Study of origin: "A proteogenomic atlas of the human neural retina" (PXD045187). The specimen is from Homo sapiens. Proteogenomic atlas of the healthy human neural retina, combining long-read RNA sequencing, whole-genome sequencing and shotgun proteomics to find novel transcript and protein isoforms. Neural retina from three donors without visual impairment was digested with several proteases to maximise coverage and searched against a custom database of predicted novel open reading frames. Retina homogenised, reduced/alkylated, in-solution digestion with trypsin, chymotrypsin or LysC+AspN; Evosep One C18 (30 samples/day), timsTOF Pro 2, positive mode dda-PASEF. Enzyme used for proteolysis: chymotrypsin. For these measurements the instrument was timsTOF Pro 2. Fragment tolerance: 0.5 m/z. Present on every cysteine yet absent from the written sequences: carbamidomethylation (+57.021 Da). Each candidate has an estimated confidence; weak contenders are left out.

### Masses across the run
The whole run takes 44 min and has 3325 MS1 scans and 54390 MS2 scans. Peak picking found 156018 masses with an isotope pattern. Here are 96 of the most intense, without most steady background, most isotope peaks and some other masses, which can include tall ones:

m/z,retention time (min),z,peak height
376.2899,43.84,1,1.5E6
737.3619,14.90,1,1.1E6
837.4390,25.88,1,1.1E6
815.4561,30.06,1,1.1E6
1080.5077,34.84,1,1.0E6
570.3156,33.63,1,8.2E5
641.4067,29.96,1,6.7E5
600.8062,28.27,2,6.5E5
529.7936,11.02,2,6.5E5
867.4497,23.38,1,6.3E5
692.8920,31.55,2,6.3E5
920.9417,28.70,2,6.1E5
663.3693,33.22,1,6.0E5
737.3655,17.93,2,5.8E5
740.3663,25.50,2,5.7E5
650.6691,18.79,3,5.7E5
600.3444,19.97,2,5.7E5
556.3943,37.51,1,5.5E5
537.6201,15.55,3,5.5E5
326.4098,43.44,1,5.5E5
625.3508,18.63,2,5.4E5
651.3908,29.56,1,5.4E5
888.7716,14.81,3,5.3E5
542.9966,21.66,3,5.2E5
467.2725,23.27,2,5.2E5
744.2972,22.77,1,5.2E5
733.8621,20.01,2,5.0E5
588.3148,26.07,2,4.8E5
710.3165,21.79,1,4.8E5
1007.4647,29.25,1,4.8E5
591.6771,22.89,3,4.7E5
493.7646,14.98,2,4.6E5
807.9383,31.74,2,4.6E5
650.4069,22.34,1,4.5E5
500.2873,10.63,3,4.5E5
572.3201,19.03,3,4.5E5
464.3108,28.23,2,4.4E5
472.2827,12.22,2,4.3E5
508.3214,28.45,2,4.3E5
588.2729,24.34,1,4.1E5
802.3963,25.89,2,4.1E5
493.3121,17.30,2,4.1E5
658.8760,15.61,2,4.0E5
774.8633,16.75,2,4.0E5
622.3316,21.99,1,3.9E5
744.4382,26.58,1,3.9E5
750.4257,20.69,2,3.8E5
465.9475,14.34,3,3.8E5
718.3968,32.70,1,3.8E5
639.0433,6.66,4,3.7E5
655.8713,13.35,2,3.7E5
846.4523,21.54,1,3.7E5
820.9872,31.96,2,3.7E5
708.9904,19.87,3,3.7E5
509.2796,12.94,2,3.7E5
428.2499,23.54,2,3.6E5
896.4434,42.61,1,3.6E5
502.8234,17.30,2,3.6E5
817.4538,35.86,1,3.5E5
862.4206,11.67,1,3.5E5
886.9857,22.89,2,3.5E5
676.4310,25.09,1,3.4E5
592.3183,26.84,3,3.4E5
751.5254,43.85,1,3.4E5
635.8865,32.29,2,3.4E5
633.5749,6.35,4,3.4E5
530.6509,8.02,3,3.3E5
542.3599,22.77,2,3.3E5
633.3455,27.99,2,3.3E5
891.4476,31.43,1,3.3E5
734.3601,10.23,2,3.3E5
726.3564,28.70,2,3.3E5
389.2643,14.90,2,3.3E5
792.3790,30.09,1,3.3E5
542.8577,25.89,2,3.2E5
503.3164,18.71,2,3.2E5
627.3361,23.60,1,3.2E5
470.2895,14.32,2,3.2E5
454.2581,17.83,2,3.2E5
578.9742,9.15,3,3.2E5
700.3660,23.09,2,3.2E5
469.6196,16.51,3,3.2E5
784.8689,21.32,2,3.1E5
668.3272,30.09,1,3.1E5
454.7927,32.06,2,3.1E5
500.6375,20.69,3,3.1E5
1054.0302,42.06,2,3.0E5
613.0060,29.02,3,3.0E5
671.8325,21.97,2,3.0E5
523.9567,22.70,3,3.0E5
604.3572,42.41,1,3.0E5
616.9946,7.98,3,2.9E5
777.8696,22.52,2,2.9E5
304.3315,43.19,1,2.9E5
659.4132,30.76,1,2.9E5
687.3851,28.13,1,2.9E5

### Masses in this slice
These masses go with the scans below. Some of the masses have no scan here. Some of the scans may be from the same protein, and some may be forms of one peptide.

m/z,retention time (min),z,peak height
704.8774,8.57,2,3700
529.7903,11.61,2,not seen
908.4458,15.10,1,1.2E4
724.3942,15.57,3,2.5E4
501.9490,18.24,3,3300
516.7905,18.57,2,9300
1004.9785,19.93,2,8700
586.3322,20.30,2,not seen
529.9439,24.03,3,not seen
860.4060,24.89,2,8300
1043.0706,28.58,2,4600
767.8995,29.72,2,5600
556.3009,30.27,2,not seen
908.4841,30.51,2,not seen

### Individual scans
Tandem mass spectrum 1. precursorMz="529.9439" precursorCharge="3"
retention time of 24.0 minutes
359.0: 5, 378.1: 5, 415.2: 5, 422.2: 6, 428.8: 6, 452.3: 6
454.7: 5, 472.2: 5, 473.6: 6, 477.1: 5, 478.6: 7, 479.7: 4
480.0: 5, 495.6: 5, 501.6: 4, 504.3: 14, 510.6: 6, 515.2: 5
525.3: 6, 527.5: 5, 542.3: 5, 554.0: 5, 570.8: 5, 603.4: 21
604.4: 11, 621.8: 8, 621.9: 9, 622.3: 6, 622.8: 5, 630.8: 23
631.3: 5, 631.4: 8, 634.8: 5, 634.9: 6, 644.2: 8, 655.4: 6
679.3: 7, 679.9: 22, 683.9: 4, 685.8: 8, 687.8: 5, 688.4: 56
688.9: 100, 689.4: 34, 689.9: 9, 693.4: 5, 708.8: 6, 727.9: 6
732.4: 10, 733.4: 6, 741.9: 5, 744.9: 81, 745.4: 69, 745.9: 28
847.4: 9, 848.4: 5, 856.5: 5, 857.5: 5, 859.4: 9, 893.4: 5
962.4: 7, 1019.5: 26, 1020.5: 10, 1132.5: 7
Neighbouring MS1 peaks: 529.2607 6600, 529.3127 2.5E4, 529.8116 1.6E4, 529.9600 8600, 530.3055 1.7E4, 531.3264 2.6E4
Fragment matches: b8++ at 428.8 | y4 at 504.3 | y5 at 603.4 | y11-H2O++ at 621.9 | y11++ at 630.8 | y12++ at 688.4 | y6 at 732.4 | y6 isotope at 733.4 | y13++ at 744.9 | y7 at 847.4 | y7 isotope at 848.4 | b8 at 856.5 | y8 at 962.4 | y9 at 1019.5 | y9 isotope at 1020.5 | y10 at 1132.5
Call: VLDKLGDDEVRTDL
Match probability: 99%
Not ruled out: none
Protein: Caprin-1 (CAPRIN1, Q14444)

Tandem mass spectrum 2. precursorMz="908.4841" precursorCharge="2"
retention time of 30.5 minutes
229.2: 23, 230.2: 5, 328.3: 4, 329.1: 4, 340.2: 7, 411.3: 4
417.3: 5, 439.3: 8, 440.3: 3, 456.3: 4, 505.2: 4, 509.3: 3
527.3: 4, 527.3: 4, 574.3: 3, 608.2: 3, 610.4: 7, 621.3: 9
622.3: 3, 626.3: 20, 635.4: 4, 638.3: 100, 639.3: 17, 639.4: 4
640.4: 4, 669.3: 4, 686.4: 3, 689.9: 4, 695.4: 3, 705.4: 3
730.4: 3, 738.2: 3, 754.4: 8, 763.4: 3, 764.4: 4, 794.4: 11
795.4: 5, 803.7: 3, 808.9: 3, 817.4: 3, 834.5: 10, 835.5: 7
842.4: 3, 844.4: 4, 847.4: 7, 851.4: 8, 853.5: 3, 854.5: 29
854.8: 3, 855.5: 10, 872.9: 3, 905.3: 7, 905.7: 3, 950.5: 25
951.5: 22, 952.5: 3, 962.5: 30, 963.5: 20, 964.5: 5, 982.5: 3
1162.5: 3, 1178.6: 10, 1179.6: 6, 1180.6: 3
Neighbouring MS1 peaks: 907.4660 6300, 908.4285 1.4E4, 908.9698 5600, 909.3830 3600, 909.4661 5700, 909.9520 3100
Fragment matches: y2 at 229.2 | y3 at 328.3 | b4 at 411.3 | y4-NH3 at 439.3 | y4-NH3 isotope at 440.3 | y4 at 456.3 | b6-NH3 at 621.3 | b6-NH3 isotope at 622.3 | b6 at 638.3 | b6 isotope at 639.3 | b8-NH3 at 817.4 | b8 at 834.5 | y8 at 854.5 | b9 at 962.5 | b9 isotope at 963.5 | y9 at 982.5 | y11 at 1178.6 | y11 isotope at 1179.6
Call: AQPNQVPVQPEATQVPL
Match probability: 90%
Not ruled out: none
Protein: Caprin-1 (CAPRIN1, Q14444)

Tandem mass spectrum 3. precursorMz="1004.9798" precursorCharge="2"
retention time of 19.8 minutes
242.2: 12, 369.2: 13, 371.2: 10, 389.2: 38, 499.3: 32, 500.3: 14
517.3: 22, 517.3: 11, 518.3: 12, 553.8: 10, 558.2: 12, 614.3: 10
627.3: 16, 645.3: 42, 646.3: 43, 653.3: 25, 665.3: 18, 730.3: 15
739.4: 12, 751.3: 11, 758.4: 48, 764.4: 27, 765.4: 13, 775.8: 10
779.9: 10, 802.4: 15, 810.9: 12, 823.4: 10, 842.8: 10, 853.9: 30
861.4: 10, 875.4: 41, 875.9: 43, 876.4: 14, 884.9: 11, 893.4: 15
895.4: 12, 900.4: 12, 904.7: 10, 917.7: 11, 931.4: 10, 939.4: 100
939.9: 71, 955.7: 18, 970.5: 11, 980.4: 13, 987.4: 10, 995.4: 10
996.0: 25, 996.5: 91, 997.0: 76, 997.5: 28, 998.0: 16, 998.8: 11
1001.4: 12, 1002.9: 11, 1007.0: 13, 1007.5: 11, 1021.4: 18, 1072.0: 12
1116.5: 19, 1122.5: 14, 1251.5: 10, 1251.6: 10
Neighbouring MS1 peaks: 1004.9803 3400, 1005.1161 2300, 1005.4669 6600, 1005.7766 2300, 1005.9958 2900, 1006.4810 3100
Fragment matches: y2-H2O at 242.2 | y3-H2O at 371.2 | y3 at 389.2 | y4-H2O at 499.3 | y4 at 517.3 | y5-H2O at 627.3 | y5 at 645.3 | b6 at 665.3 | y6 at 758.4 | b7 at 764.4 | b7 isotope at 765.4 | y14++ at 853.9 | b8-H2O or b15++ at 875.4 | b8 at 893.4 | b16++ at 939.4 | y8-H2O at 970.5 | precursor-H2O++ at 996.5 | precursor-NH3++ at 997.0 | b9 at 1021.4 | y9 at 1116.5 | b10 at 1122.5 | b11 at 1251.5
Call: SSQPHQVEQTELQQEQL
Match probability: 99%
Not ruled out: none
Protein: Caprin-1 (CAPRIN1, Q14444)

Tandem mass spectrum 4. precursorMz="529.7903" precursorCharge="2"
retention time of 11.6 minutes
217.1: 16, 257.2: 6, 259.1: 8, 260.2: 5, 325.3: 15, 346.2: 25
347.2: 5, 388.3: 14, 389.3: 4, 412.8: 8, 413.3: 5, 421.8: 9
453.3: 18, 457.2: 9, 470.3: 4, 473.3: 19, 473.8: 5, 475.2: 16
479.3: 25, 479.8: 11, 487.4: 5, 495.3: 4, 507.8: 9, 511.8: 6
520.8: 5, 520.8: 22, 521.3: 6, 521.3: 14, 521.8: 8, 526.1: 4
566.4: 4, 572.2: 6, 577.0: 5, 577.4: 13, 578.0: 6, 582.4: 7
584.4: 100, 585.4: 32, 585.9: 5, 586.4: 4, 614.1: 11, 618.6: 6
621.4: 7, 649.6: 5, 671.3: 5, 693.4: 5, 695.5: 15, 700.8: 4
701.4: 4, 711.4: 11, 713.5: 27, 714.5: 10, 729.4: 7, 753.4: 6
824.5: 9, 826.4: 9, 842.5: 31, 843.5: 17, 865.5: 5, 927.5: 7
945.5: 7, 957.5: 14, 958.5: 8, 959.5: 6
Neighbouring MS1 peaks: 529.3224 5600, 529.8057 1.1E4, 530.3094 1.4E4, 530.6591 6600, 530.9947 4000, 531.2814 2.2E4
Fragment matches: b2 at 217.1 | y2 at 260.2 | b3 at 346.2 | y3 at 388.3 | y3 isotope at 389.3 | y7++ at 421.8 | b4-H2O at 457.2 | b4 at 475.2 | y8++ at 479.3 | y4 at 487.4 | precursor-H2O++ at 520.8 | y5-H2O at 566.4 | b5 at 572.2 | y5 at 584.4 | y5 isotope at 585.4 | b6 at 671.3 | y6-H2O at 695.5 | y6 at 713.5 | y6 isotope at 714.5 | y7-H2O at 824.5 | y7 at 842.5 | y7 isotope at 843.5 | b8 at 927.5 | y8 at 957.5 | y8 isotope at 958.5
Call: TDEEPVKKL
Match probability: 99%
Not ruled out: none
Protein: Heterogeneous nuclear ribonucleoprotein D-like (HNRNPDL, O14979)

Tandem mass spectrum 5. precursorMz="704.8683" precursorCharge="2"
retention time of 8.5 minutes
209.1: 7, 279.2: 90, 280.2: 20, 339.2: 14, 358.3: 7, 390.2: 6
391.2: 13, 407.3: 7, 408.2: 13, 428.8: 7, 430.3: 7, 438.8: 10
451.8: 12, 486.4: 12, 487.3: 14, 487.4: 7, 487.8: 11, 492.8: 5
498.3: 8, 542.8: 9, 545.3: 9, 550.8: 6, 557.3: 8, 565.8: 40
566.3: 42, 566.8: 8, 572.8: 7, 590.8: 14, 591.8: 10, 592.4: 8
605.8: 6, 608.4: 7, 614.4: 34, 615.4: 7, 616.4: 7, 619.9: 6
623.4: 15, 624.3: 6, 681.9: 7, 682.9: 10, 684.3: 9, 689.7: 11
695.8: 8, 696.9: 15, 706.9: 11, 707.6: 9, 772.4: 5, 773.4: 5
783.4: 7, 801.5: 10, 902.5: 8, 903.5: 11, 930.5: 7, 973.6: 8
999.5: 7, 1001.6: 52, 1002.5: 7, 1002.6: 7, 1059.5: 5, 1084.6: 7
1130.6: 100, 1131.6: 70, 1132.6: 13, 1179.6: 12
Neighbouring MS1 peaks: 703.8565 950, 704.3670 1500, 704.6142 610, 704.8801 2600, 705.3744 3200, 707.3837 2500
Fragment matches: y2 at 279.2 | b3 at 358.3 | y3-H2O at 390.2 | y3-NH3 at 391.2 | y3 at 408.2 | b8++ at 451.8 | b4 at 486.4 | b10++ at 565.8 | y5 at 608.4 | b11++ at 614.4 | b5 at 615.4 | b7-H2O at 783.4 | b7 at 801.5 | b8 at 902.5 | a9 at 973.6 | b9 at 1001.6 | b9 isotope at 1002.5 | b10 at 1130.6 | b10 isotope at 1131.6 | y10 at 1179.6
Call: TKKKEGETVEPY
Match probability: 99%
Not ruled out: none
Protein: ATP-dependent RNA helicase A (DHX9, Q08211)

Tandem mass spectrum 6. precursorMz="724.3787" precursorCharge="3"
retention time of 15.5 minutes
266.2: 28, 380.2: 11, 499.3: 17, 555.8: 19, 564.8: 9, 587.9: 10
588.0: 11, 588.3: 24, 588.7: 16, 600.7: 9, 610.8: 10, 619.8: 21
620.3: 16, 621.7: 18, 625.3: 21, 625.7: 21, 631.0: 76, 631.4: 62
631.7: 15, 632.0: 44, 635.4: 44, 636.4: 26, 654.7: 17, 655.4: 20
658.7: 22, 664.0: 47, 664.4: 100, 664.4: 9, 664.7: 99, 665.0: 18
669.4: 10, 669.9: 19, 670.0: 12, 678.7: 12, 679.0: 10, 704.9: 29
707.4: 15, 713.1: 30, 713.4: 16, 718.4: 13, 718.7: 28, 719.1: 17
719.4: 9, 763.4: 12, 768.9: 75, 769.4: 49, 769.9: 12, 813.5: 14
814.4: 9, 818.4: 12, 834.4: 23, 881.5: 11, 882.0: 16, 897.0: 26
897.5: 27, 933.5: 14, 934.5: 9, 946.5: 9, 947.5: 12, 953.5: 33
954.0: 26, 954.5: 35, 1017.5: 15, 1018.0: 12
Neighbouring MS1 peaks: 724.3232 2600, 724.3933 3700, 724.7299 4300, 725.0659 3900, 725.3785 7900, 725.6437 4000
Fragment matches: b2 at 266.2 | b9++ at 499.3 | b10++ at 555.8 | y10++ at 588.0 | b11++ at 619.8 | b17+++ at 631.0 | y5 at 635.4 | b18+++ at 664.4 | b12++ at 669.4 | b13++ at 704.9 | precursor-H2O+++ at 718.7 | y6 at 763.4 | b14++ at 768.9 | y7 at 834.4 | b16++ at 881.5 | y16++ at 897.0 | y8 at 933.5 | y8 isotope at 934.5 | y17++ at 953.5 | y18++ at 1017.5
Call: HQIGSGKCEIKVAQPKEVY
Match probability: 99%
Not ruled out: none
Protein: Heterogeneous nuclear ribonucleoprotein D-like (HNRNPDL, O14979)

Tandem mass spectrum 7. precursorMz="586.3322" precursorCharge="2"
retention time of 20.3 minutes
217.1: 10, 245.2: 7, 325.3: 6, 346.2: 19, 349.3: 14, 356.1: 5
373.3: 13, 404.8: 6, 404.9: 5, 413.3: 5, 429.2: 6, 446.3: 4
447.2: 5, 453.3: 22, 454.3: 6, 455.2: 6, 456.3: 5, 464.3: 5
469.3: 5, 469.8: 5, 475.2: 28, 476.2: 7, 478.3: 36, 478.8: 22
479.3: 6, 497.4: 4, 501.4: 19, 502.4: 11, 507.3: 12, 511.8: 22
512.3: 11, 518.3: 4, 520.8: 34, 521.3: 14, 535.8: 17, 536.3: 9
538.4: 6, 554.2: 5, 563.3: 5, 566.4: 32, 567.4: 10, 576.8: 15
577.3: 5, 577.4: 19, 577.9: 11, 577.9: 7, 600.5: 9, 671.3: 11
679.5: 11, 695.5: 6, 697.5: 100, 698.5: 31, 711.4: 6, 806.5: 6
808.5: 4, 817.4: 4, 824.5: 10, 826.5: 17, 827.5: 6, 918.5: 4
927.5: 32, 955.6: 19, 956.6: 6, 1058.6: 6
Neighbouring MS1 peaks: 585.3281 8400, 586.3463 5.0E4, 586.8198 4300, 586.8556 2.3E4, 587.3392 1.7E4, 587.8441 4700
Against scan 4, the neutral mass is about 113.08 Da heavier. Shared peaks include that scan's b2, b3, b4, b6 and b8. Shifted by that mass: that scan's y2 to 373.3 (y3 here), y3 to 501.4 (y4 here), y4 to 600.5 (y5 here), y5 to 697.5 (y6 here), y6 to 826.5 (y7 here).
Fragment matches: b2 at 217.1 | y2 at 245.2 | b3 at 346.2 | y6++ at 349.3 | y3 at 373.3 | a4 at 447.2 | b4 at 475.2 | b4 isotope at 476.2 | y8++ at 478.3 | y4 at 501.4 | b9++ at 520.8 | y9++ at 535.8 | b5-H2O at 554.2 | precursor-H2O++ at 577.4 | y5 at 600.5 | b6 at 671.3 | y6-H2O at 679.5 | y6 at 697.5 | y6 isotope at 698.5 | y7-H2O at 808.5 | y7 at 826.5 | y7 isotope at 827.5 | b8 at 927.5 | y8 at 955.6 | y8 isotope at 956.6
Call: TDEEPVKKLL
Match probability: 99%
Not ruled out: none
Protein: Heterogeneous nuclear ribonucleoprotein D-like (HNRNPDL, O14979)

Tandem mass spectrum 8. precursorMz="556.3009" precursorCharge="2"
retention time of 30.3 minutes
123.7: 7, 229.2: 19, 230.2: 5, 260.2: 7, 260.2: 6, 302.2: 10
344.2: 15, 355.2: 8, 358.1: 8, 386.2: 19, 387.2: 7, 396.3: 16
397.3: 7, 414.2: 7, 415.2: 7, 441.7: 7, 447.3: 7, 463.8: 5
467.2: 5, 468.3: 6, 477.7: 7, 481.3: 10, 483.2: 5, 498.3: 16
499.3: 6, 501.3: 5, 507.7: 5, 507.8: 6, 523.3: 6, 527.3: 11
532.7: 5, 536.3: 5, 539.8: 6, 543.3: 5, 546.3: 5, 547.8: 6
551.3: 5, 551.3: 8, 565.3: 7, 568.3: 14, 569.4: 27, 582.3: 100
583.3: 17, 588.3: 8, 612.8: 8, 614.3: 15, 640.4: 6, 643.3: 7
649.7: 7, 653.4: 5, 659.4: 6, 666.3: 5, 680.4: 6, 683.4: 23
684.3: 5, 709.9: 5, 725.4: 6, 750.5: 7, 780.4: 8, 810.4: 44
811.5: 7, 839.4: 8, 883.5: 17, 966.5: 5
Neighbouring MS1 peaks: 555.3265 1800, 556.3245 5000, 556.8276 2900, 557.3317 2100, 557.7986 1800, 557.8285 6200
Fragment matches: y2 at 229.2 | b3 at 302.2 | y3 at 344.2 | y4 at 415.2 | b5 at 498.3 | b5 isotope at 499.3 | y5 at 543.3 | b6-H2O at 551.3 | b6 at 569.4 | y6 at 614.3 | b7-NH3 at 680.4 | b8-H2O at 750.5 | y8 at 810.4 | y8 isotope at 811.5 | b9 at 883.5
Call: SLTPVAQADPL
Match probability: 99%
Not ruled out: none
Protein: Caprin-1 (CAPRIN1, Q14444)

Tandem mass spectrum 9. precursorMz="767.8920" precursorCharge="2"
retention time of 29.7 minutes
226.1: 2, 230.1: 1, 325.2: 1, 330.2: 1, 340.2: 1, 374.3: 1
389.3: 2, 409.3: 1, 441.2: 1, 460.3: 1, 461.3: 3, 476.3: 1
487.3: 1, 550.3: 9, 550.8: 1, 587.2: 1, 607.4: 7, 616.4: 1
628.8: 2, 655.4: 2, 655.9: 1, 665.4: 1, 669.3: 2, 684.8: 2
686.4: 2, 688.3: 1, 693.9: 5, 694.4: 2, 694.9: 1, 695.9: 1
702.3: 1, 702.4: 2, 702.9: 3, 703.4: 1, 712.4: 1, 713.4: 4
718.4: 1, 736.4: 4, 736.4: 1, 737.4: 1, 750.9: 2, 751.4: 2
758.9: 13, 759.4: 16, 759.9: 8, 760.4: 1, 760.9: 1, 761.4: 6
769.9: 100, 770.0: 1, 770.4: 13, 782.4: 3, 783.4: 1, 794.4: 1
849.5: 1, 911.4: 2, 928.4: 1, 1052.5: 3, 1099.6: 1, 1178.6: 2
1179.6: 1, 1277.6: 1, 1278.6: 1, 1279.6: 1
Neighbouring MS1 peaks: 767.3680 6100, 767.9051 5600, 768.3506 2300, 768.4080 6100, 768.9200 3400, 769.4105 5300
Fragment matches: y3 at 389.3 | y5 at 607.4 | y6 at 736.4 | precursor-H2O++ at 758.9 | b7-NH3 at 782.4 | b7-NH3 isotope at 783.4 | y10 at 1178.6 | y10 isotope at 1179.6
Call: QEVTNNLEFAKEL
Match probability: 99%
Not ruled out: none
Protein: Caprin-1 (CAPRIN1, Q14444)

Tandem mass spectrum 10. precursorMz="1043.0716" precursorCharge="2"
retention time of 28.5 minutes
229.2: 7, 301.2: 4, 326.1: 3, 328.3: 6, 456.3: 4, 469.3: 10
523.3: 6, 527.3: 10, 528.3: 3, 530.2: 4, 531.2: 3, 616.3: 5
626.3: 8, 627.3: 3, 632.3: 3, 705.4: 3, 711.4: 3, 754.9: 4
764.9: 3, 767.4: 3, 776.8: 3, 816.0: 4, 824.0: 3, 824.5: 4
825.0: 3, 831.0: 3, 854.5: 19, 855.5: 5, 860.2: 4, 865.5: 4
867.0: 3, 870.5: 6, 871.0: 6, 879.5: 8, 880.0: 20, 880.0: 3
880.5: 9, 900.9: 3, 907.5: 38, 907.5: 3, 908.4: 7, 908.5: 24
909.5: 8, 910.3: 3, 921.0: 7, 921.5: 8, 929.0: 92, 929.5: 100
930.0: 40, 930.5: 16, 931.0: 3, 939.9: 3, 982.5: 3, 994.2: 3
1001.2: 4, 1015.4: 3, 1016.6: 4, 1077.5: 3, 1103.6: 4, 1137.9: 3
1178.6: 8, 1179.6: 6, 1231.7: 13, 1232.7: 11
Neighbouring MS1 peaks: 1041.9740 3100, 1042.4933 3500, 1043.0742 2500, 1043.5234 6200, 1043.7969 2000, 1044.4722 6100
Compared with scan 2, the neutral mass is about 269.17 Da heavier. Shared peaks include scan 2's y2, y3, y4, y8, y9 and y11. Moved by the same mass: that scan's b6 to 907.5 (b8 here), b8 to 1103.6 (b10 here), b9 to 1231.7 (b11 here).
Fragment matches: y2 at 229.2 | y3 at 328.3 | y4 at 456.3 | b4 at 469.3 | y8 at 854.5 | y8 isotope at 855.5 | b16++ at 880.0 | b8 at 907.5 | b17++ at 929.0 | y9 at 982.5 | b10 at 1103.6 | y11 at 1178.6 | y11 isotope at 1179.6 | b11 at 1231.7 | b11 isotope at 1232.7
Call: RLAQPNQVPVQPEATQVPL
Match probability: 90%
Not ruled out: none
Protein: Caprin-1 (CAPRIN1, Q14444)

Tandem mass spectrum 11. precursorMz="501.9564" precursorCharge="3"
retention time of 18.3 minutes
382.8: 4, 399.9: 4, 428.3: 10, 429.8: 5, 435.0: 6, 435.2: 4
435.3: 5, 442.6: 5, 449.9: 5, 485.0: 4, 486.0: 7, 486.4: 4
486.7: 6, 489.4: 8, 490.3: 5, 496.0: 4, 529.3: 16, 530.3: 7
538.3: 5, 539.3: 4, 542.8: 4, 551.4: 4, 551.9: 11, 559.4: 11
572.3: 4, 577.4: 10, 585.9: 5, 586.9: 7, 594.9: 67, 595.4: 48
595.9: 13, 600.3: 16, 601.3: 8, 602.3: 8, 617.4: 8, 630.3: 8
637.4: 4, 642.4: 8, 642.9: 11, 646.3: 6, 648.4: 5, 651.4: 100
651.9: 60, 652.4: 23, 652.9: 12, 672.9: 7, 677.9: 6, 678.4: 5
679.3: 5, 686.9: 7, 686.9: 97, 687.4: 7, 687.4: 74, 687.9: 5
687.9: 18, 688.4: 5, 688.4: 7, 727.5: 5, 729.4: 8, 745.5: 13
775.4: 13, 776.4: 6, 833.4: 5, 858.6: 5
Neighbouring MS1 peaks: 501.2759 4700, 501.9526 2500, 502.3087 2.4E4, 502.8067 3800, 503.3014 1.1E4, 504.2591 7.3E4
Fragment matches: y4 at 489.4 | y10++ at 594.9 | y5-NH3 at 600.3 | y5-NH3 isotope at 601.3 | y5 at 617.4 | y11-H2O++ at 642.4 | b6 at 646.3 | y11++ at 651.4 | y12++ at 686.9 | y6 at 745.5 | y7 at 858.6
Call: MALSQDIQKTIKK
Match probability: 99%
Not ruled out: none
Protein: Caprin-1 (CAPRIN1, Q14444)

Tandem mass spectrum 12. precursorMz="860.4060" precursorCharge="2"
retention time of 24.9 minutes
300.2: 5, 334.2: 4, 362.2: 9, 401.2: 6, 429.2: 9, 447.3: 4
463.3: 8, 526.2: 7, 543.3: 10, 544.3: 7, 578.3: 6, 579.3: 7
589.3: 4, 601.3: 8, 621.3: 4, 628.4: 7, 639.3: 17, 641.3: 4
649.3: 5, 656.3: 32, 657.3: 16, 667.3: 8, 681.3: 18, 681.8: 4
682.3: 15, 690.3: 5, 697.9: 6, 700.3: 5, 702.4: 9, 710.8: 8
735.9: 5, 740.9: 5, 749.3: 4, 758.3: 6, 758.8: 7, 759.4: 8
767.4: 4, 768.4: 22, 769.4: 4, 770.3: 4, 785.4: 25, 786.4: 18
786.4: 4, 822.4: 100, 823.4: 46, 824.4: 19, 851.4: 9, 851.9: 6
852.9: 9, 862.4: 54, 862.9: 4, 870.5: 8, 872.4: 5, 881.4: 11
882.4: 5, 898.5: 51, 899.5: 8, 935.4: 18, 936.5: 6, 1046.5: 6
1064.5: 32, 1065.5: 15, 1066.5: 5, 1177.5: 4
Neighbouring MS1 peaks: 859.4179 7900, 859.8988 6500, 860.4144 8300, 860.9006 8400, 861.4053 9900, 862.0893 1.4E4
Fragment matches: b3 at 300.2 | y3 at 362.2 | a4 at 401.2 | b4 at 429.2 | y4 at 463.3 | b5-NH3 at 526.2 | b5 at 543.3 | y5 at 578.3 | y10++ at 589.3 | a6 at 628.4 | b6-NH3 at 639.3 | b6 at 656.3 | b6 isotope at 657.3 | y12++ at 710.8 | b7-NH3 at 768.4 | b7-NH3 isotope at 769.4 | b7 at 785.4 | y7 at 822.4 | y7 isotope at 823.4 | precursor-H2O++ at 851.4 | a8 at 870.5 | b8-NH3 at 881.4 | b8-NH3 isotope at 882.4 | b8 at 898.5 | b8 isotope at 899.5 | y8 at 935.4 | y8 isotope at 936.5 | y9-H2O at 1046.5 | y9 at 1064.5 | y9 isotope at 1065.5 | y10 at 1177.5
Call: GEIENIELPM[Oxidation]DTKTN
Match probability: 99%
Not ruled out: none
Protein: Heterogeneous nuclear ribonucleoprotein D-like (HNRNPDL, O14979)

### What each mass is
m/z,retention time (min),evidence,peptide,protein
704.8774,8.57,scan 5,TKKKEGETVEPY,DHX9
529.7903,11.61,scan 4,TDEEPVKKL,HNRNPDL
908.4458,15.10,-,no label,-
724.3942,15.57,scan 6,HQIGSGKCEIKVAQPKEVY,HNRNPDL
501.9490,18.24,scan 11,MALSQDIQKTIKK,CAPRIN1
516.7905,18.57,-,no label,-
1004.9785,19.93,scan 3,SSQPHQVEQTELQQEQL,CAPRIN1
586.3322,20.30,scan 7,TDEEPVKKLL,HNRNPDL
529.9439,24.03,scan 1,VLDKLGDDEVRTDL,CAPRIN1
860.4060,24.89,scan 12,GEIENIELPM[Oxidation]DTKTN,HNRNPDL
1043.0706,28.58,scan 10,RLAQPNQVPVQPEATQVPL,CAPRIN1
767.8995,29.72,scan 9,QEVTNNLEFAKEL,CAPRIN1
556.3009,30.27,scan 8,SLTPVAQADPL,CAPRIN1
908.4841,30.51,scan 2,AQPNQVPVQPEATQVPL,CAPRIN1

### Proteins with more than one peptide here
- Scans 1, 2, 3, 8, 9, 10 and 11: 7 peptides of Caprin-1 (CAPRIN1, Q14444). These scans cover residues 100-112, 117-129, 155-168, 343-353, 416-434 and 550-566 of its 709 residues.
- Scans 4, 6, 7 and 12: 4 peptides of Heterogeneous nuclear ribonucleoprotein D-like (HNRNPDL, O14979). These scans cover residues 257-271, 282-291 and 296-314 of its 420 residues.